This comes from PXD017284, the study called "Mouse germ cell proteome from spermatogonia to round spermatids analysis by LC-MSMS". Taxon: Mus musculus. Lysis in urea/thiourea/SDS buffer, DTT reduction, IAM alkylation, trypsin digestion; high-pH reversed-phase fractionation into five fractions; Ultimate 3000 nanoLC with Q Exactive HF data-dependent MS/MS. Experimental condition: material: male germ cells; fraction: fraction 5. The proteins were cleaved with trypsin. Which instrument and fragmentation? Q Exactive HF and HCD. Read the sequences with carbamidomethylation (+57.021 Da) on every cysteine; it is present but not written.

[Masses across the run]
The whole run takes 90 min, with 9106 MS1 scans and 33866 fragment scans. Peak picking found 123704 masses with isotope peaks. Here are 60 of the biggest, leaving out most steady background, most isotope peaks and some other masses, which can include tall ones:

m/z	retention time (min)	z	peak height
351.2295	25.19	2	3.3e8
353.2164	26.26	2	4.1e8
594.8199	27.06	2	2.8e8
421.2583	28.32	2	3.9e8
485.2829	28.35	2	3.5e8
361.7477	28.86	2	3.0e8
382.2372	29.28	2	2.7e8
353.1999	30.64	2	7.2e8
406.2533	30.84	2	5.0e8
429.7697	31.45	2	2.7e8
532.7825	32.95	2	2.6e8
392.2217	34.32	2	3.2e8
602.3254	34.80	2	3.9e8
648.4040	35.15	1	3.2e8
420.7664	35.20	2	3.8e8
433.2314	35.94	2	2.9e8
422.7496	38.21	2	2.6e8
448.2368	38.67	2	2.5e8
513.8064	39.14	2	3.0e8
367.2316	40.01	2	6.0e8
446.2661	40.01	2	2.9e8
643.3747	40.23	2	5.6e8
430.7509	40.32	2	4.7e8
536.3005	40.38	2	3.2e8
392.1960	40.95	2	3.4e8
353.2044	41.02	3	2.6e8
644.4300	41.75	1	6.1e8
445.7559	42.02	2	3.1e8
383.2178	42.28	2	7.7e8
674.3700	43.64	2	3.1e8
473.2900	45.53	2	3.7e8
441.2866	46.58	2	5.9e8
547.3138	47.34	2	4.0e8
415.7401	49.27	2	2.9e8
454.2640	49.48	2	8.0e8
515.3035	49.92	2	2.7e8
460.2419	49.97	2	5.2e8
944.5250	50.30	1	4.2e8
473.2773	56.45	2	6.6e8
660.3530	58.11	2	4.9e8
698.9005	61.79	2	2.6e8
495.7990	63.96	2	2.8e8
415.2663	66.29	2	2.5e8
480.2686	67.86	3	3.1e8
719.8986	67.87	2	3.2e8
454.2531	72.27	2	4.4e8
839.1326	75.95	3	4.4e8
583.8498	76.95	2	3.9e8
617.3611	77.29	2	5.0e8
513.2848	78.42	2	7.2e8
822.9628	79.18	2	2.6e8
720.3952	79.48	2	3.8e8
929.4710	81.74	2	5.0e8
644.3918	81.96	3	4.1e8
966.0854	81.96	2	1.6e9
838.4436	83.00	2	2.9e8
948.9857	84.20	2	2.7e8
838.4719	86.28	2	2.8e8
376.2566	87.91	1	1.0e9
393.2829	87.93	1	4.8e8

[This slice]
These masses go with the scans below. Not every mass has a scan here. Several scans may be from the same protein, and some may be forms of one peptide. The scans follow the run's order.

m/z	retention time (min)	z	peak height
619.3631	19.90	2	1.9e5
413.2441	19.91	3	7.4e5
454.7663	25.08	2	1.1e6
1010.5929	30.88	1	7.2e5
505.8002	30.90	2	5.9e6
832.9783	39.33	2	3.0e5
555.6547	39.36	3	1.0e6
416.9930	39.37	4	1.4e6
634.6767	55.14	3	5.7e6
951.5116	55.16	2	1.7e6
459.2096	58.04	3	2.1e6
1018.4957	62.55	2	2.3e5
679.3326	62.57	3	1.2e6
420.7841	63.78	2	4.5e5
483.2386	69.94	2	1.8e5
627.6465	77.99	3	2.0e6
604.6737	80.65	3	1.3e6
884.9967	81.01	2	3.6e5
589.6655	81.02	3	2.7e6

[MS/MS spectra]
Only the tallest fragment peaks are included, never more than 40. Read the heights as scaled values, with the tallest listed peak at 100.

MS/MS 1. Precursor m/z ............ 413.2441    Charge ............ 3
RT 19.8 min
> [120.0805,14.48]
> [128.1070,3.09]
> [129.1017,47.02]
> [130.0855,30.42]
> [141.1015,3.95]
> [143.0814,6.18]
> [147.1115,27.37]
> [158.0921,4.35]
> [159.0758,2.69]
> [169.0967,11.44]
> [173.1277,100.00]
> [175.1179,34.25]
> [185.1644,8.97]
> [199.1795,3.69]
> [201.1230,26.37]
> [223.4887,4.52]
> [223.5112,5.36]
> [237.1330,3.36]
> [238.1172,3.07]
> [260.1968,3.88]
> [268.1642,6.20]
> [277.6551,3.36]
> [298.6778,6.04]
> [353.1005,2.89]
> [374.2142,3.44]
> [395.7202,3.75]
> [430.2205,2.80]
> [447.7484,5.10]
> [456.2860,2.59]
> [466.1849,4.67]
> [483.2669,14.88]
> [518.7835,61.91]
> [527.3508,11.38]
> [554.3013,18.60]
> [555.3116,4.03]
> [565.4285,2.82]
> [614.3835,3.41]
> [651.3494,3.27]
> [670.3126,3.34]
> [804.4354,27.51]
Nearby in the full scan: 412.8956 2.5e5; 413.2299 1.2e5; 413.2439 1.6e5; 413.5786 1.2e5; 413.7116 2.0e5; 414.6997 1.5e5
Candidates, best first:
1. KSLGTHSPAVLK, probability 90%
Marked peaks:
| m/z | ion |
|---|---|
| 129.1017 | y1-H2O |
| 130.0855 | y1-NH3 |
| 147.1115 | y1 |
| 527.3508 | y5 |
| 555.3116 | y11++ |
| 260.1968 | y2 |
| 614.3835 | y6 |

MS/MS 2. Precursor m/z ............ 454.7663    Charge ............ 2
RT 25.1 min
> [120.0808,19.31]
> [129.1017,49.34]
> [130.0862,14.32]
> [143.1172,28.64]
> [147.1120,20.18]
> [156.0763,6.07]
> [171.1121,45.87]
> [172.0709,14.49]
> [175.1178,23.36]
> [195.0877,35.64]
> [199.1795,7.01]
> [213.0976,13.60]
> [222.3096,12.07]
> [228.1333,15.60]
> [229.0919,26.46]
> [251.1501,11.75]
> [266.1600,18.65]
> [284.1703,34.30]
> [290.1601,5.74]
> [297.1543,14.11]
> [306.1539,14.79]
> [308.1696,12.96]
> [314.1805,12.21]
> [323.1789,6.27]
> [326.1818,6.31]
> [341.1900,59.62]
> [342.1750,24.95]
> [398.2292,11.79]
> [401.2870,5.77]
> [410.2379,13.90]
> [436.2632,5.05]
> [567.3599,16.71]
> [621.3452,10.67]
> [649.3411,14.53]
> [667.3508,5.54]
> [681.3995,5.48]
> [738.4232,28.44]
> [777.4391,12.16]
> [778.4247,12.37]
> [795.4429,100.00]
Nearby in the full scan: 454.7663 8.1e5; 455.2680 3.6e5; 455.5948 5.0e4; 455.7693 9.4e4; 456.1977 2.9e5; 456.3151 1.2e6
Candidates, best first:
1. LGGNLIGHK, probability 99%
Marked peaks:
| m/z | ion |
|---|---|
| 795.4429 | y8 |
| 341.1900 | y3 |
| 129.1017 | y1-H2O |
| 171.1121 | b2 |
| 195.0877 | internal-GH |
| 284.1703 | y2 |
| 143.1172 | a2 |
| 738.4232 | y7 |
| 229.0919 | internal-GGN |
| 342.1750 | b4 |
| 147.1120 | y1 |
| 266.1600 | y2-H2O |
| 567.3599 | y5 |
| 228.1333 | b3 |
| 172.0709 | internal-GN |
| 130.0862 | y1-NH3 |
| 308.1696 | internal-IGH |
| 778.4247 | y8-NH3 |
| 314.1805 | a4 |
| 398.2292 | y8++ |
| 323.1789 | y3-H2O |
| 681.3995 | y6 |
| 436.2632 | y4-H2O |

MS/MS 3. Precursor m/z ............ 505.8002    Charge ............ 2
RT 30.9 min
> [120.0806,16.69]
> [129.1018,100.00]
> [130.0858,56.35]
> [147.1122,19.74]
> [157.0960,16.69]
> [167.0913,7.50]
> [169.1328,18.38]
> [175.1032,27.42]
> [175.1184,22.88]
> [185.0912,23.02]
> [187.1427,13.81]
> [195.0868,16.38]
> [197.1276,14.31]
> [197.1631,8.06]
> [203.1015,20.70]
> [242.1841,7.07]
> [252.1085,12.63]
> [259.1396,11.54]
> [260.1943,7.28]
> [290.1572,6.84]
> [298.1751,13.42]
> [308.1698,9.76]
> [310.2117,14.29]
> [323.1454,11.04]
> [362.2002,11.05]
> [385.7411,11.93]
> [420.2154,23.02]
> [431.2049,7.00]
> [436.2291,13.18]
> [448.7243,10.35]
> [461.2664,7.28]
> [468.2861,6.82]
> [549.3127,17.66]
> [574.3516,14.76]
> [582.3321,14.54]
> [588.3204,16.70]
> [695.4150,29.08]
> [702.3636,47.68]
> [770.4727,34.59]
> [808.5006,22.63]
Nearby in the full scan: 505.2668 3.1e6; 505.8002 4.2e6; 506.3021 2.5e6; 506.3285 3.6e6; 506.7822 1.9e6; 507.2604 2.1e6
Candidates, best first:
1. TTLLNHALK, probability 99%
Marked peaks:
| m/z | ion |
|---|---|
| 129.1018 | y1-H2O |
| 130.0858 | y1-NH3 |
| 695.4150 | y6 |
| 175.1032 | a2 |
| 185.0912 | b2-H2O |
| 808.5006 | y7 |
| 203.1015 | b2 |
| 147.1122 | y1 |
| 582.3321 | y5 |
| 298.1751 | b3-H2O |
| 436.2291 | internal-LNHA |
| 323.1454 | internal-NHA |
| 260.1943 | y2 |
| 468.2861 | y4 |
Probable co-eluting peptide: KIPVLVQSK/2 at m/z 506.33, with b2 242.1841, y3 362.2002, y4 461.2664, y5 574.3516, y7 770.4727

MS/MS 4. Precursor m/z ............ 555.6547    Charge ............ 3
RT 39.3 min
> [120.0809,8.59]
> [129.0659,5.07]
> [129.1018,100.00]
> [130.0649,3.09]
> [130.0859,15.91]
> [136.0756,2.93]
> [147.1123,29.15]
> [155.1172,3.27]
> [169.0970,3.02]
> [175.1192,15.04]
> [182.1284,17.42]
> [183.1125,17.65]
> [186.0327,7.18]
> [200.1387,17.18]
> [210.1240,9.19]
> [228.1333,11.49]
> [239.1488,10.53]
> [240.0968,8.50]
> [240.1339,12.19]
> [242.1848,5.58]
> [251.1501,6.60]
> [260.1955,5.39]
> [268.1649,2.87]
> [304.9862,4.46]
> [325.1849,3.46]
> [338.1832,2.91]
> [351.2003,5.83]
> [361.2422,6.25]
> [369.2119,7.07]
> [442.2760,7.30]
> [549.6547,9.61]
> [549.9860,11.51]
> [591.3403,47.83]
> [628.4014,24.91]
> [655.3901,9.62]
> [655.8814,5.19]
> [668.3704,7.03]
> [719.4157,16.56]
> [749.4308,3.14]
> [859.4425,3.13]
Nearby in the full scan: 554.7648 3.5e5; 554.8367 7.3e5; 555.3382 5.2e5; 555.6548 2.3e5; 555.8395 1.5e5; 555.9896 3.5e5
Candidates, best first:
1. QVQKPFLRPELGPR, probability 90%
Marked peaks:
| m/z | ion |
|---|---|
| 591.3403 | y10++ |
| 200.1387 | a2 |
| 719.4157 | y12++ |
| 175.1192 | y1 |
| 549.9860 | prec-NH3+++ |
| 228.1333 | b2 |
| 655.3901 | y11++ |
| 549.6547 | prec-H2O+++ |
| 210.1240 | b2-H2O |
| 120.0809 | Imm-F |
| 442.2760 | y4 |
| 668.3704 | y6 |
| 338.1832 | b3-H2O |
| 268.1649 | internal-LGP |

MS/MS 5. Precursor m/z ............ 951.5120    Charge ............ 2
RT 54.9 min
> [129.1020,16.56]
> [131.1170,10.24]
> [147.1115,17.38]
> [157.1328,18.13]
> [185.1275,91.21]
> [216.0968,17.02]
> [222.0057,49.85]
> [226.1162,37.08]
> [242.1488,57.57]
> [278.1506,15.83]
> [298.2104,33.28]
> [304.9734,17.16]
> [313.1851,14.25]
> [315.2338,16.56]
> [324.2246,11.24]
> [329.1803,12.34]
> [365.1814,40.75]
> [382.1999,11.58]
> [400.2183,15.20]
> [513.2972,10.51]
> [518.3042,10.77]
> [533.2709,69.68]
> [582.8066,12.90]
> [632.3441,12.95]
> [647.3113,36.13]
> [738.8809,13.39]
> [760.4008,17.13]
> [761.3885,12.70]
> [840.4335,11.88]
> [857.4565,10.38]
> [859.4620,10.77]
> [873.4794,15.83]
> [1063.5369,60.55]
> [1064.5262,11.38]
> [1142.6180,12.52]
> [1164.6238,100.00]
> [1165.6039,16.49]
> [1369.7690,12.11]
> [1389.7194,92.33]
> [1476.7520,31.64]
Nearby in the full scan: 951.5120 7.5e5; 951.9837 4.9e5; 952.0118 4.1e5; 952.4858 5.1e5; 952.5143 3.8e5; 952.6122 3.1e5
Candidates, best first:
1. IALQSPQPGHIINPASMK, probability 99%
Marked peaks:
| m/z | ion |
|---|---|
| 1164.6238 | y11 |
| 1389.7194 | y13 |
| 185.1275 | b2 |
| 533.2709 | y5 |
| 242.1488 | internal-LQ |
| 365.1814 | y3 |
| 226.1162 | internal-PQ |
| 647.3113 | y6 |
| 298.2104 | b3 |
| 1476.7520 | y14 |
| 157.1328 | a2 |
| 147.1115 | y1 |
| 760.4008 | y7 |
| 216.0968 | internal-QS |
| 129.1020 | y1-H2O |
| 278.1506 | y2 |
| 873.4794 | y8 |
| 400.2183 | internal-ALQS |
| 313.1851 | internal-ALQ |
| 738.8809 | y14++ |
| 632.3441 | internal-PGHIIN |
| 582.8066 | y11++ |
| 1142.6180 | b11 |
| 329.1803 | internal-LQS |
| 1369.7690 | b13 |
| 518.3042 | internal-PGHII |
| 859.4620 | y16++ |
| 513.2972 | b5 |

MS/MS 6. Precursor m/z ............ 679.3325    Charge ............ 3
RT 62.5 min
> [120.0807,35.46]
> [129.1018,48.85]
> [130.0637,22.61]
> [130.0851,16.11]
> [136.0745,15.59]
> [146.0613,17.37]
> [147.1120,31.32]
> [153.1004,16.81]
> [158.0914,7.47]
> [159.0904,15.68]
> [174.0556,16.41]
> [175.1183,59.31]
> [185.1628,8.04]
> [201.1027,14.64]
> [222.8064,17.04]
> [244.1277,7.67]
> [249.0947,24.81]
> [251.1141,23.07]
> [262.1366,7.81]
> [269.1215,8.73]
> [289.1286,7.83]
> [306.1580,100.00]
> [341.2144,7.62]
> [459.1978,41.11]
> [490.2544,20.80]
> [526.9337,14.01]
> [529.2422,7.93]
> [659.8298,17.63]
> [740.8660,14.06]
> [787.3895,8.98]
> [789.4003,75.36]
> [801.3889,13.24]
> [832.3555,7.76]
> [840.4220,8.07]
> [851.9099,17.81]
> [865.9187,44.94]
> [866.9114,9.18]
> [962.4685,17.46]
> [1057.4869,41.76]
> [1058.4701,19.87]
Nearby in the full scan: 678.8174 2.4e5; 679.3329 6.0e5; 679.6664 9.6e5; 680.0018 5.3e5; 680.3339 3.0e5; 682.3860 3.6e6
Candidates, best first:
1. [Acetyl]-MERPPGLRPGAGGPWEMR, probability 90%
Marked peaks:
| m/z | ion |
|---|---|
| 306.1580 | y2 |
| 789.4003 | y15++ |
| 175.1183 | y1 |
| 865.9187 | b16++ |
| 1057.4869 | y10 |
| 459.1978 | b3 |
| 490.2544 | b8++ |
| 659.8298 | b13++ |
| 962.4685 | b8-NH3 |
| 146.0613 | a1 |
| 174.0556 | b1 |
| 159.0904 | Imm-W |
| 740.8660 | y14++ |
| 801.3889 | b15++ |
| 529.2422 | y10++ |
| 289.1286 | y2-NH3 |
| 832.3555 | y7 |
| 158.0914 | y1-NH3 |

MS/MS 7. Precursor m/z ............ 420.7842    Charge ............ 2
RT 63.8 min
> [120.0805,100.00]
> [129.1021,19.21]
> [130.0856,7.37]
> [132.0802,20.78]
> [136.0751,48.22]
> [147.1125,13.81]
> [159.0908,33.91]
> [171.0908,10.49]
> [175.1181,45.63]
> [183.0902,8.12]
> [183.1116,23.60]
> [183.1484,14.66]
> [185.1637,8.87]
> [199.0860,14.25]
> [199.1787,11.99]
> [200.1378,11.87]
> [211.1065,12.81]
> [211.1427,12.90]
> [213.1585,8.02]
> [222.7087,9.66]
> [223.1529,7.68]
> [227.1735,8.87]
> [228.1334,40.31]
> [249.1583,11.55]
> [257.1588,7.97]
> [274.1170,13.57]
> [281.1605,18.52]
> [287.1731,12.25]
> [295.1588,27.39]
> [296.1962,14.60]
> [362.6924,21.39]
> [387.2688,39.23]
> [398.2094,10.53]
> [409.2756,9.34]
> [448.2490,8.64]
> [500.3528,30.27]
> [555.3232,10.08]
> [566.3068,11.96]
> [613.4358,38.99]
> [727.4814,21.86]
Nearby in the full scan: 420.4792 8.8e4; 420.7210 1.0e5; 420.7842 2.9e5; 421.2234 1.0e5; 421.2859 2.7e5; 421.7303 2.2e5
Candidates, best first:
1. LNLILVR, probability 95%
2. LNLPKKK, probability 5%
More than one sequence is compatible with the scan.
Marked peaks, taking the likeliest candidate:
| m/z | ion |
|---|---|
| 175.1181 | y1 |
| 228.1334 | b2 |
| 387.2688 | y3 |
| 613.4358 | y5 |
| 500.3528 | y4 |
| 727.4814 | y6 |
| 211.1065 | b2-NH3 |
| 200.1378 | a2 |
| 257.1588 | y2-NH3 |

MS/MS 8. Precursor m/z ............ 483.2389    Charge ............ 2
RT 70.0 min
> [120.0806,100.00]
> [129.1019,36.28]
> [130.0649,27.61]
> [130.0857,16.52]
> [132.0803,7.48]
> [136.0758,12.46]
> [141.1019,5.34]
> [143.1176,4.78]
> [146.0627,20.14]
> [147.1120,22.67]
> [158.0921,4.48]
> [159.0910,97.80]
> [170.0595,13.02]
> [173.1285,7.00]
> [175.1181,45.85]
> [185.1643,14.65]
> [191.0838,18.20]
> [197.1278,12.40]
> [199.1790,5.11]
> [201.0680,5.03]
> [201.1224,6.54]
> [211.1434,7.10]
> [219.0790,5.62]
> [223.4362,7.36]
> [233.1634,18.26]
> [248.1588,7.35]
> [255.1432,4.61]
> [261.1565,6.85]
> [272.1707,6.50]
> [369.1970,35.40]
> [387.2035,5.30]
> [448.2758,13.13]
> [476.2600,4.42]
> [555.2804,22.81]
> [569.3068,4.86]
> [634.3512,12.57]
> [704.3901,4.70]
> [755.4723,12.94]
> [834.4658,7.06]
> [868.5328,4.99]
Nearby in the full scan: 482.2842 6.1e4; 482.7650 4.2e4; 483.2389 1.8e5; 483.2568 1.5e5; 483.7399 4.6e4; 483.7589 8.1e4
Candidates, best first: unassigned

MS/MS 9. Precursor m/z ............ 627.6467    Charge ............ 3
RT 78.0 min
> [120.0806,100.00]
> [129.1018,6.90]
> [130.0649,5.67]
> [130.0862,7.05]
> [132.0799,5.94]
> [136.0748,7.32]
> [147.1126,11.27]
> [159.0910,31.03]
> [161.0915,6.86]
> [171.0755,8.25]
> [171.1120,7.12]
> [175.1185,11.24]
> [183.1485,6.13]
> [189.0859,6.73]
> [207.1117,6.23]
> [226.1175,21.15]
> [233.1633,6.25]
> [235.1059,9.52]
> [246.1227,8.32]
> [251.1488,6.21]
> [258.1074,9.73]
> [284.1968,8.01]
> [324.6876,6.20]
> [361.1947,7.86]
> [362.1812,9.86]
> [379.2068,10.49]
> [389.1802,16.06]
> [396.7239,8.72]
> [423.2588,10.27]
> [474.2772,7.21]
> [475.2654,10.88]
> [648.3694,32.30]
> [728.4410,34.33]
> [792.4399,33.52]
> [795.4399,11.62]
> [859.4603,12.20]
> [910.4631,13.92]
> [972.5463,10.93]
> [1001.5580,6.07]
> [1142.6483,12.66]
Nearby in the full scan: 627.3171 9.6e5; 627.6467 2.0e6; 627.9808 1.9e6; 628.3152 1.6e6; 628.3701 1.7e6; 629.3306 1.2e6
Candidates, best first:
1. QIHLMNSFDFPQYLK, probability 90%
Marked peaks:
| m/z | ion |
|---|---|
| 120.0806 | Imm-F |
| 648.3694 | y5 |
| 226.1175 | internal-PQ |
| 389.1802 | internal-PQY |
| 910.4631 | y7 |
| 795.4399 | y6 |
| 147.1126 | y1 |
| 475.2654 | b4-NH3 |
| 379.2068 | b3 |
| 423.2588 | y3 |
| 362.1812 | b3-NH3 |
| 235.1059 | internal-SF |
| 361.1947 | b3-H2O |
| 136.0748 | Imm-Y |
| 474.2772 | b4-H2O |
| 130.0862 | y1-NH3 |
| 129.1018 | y1-H2O |
| 207.1117 | internal-SF-CO |
| 251.1488 | internal-IH |
| 324.6876 | y5++ |

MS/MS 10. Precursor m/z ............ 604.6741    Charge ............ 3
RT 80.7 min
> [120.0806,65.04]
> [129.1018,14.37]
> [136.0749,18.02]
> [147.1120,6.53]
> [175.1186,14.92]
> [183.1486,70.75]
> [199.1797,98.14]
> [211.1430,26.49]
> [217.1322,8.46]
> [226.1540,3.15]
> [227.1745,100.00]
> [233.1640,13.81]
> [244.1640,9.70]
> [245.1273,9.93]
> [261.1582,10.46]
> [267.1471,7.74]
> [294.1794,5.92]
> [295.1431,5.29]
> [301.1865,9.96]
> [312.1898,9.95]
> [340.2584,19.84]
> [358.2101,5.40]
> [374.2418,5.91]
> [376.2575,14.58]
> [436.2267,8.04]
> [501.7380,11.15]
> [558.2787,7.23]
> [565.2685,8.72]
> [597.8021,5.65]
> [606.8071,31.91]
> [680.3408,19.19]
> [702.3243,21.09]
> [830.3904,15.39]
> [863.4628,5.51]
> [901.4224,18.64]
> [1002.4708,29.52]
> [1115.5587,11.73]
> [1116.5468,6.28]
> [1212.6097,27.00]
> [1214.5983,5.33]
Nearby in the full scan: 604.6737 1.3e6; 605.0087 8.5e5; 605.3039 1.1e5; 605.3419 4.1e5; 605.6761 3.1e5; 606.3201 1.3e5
Candidates, best first:
1. LLLLFPLTAQHENFR, probability 99%
Marked peaks:
| m/z | ion |
|---|---|
| 227.1745 | b2 |
| 199.1797 | a2 |
| 183.1486 | internal-PL-CO |
| 120.0806 | Imm-F |
| 606.8071 | y10++ |
| 1002.4708 | y8 |
| 1212.6097 | y10 |
| 211.1430 | internal-PL |
| 702.3243 | y5 |
| 340.2584 | b3 |
| 680.3408 | y11++ |
| 901.4224 | y7 |
| 830.3904 | y6 |
| 175.1186 | y1 |
| 233.1640 | internal-LF-CO |
| 1115.5587 | y9 |
| 501.7380 | y8++ |
| 261.1582 | internal-LF |
| 312.1898 | internal-PLT |
| 245.1273 | internal-FP |
| 565.2685 | y4 |
| 217.1322 | internal-FP-CO |
| 436.2267 | y3 |
| 558.2787 | y9++ |
| 294.1794 | internal-PLT-H2O |
| 374.2418 | internal-LLF |
| 597.8021 | y10-H2O++ |
| 358.2101 | internal-LFP |

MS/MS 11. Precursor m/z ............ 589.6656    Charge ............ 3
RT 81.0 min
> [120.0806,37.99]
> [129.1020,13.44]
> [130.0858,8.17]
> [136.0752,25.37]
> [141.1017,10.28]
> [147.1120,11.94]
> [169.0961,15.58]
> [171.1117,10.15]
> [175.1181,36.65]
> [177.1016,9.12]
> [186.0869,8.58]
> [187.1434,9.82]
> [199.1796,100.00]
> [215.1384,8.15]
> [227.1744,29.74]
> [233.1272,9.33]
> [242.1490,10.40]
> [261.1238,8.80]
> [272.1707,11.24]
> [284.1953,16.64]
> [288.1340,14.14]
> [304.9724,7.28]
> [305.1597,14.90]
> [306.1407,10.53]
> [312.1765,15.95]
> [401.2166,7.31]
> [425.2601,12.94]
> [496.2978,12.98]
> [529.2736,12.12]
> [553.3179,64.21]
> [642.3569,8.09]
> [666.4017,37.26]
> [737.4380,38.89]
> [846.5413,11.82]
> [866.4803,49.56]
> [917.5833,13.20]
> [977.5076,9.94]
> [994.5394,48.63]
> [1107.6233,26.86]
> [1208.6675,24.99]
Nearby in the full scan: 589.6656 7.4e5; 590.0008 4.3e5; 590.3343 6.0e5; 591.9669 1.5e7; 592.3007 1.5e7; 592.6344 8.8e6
Candidates, best first:
1. ILGAGFTLQEALGALHR, probability 99%
Marked peaks:
| m/z | ion |
|---|---|
| 199.1796 | a2 |
| 553.3179 | y5 |
| 866.4803 | y8 |
| 994.5394 | y9 |
| 737.4380 | y7 |
| 120.0806 | Imm-F |
| 666.4017 | y6 |
| 175.1181 | y1 |
| 227.1744 | b2 |
| 1107.6233 | y10 |
| 1208.6675 | y11 |
| 284.1953 | b3 |
| 312.1765 | y2 |
| 288.1340 | internal-GFT-H2O |
| 496.2978 | y4 |
| 425.2601 | y3 |
| 306.1407 | internal-GFT |
| 242.1490 | internal-LQ |
| 171.1117 | internal-LG |
| 977.5076 | y9-NH3 |
| 187.1434 | internal-TL-CO |
| 186.0869 | internal-GAG |
| 215.1384 | internal-TL |
| 642.3569 | b7-H2O |

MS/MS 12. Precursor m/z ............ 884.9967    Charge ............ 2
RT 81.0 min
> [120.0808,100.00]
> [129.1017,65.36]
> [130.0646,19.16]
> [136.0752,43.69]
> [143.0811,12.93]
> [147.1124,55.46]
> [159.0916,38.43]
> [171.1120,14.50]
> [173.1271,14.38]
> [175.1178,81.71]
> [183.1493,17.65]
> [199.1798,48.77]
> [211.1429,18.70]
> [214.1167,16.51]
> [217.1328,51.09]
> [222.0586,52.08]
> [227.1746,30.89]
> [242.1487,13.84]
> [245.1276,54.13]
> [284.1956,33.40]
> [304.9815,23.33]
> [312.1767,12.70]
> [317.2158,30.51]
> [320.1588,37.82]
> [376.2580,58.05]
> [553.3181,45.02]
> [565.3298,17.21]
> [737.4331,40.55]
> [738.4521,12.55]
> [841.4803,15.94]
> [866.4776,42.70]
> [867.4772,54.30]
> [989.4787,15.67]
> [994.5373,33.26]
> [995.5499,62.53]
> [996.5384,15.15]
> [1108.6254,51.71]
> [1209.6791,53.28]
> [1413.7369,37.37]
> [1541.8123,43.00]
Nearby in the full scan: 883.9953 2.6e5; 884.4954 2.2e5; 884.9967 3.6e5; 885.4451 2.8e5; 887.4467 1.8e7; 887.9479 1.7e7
Candidates, best first:
1. ILGAGFTLQEALGALHR isolated at M+2, probability 99%
Marked peaks:
| m/z | ion |
|---|---|
| 120.0808 | Imm-F |
| 175.1178 | y1 |
| 867.4772 | y8 13C |
| 199.1798 | a2 |
| 553.3181 | y5 |
| 866.4776 | y8 |
| 737.4331 | y7 |
| 284.1956 | b3 |
| 994.5373 | y9 |
| 227.1746 | b2 |
| 242.1487 | internal-LGA |
| 312.1767 | y2 |

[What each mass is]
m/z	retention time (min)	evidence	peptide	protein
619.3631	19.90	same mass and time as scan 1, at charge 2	KSLGTHSPAVLK	Mki67
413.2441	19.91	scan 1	KSLGTHSPAVLK	Mki67
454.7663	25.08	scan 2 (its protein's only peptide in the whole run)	LGGNLIGHK	Zbtb43 (rests on one peptide)
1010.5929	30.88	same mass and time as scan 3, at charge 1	TTLLNHALK	Orc4
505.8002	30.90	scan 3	TTLLNHALK	Orc4
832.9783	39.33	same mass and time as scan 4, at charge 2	QVQKPFLRPELGPR	Ube4b
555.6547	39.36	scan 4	QVQKPFLRPELGPR	Ube4b
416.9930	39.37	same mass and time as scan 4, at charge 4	QVQKPFLRPELGPR	Ube4b
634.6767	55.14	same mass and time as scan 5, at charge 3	IALQSPQPGHIINPASMK	Mki67
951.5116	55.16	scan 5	IALQSPQPGHIINPASMK	Mki67
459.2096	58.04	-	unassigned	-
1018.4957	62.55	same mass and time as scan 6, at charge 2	[Acetyl]-MERPPGLRPGAGGPWEMR	Chuk
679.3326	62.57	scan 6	[Acetyl]-MERPPGLRPGAGGPWEMR	Chuk
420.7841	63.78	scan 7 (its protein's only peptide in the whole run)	LNLILVR	Abhd13 (rests on one peptide)
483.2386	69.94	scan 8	unassigned	-
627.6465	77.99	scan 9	QIHLMNSFDFPQYLK	Orc4
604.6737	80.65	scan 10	LLLLFPLTAQHENFR	Uchl1
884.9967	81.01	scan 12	ILGAGFTLQEALGALHR isolated at M+2	Ddi2
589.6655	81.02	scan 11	ILGAGFTLQEALGALHR	Ddi2

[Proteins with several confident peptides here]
- Scans 1 and 5: 2 peptides of Proliferation marker protein Ki-67 (Mki67, E9PVX6). These scans cover residues 497-508 and 1821-1838 of its 3177 residues.
- Scans 3 and 9: 2 peptides of Origin recognition complex subunit 4 (Orc4, O88708). These scans cover residues 72-80 and 211-225 of its 433 residues.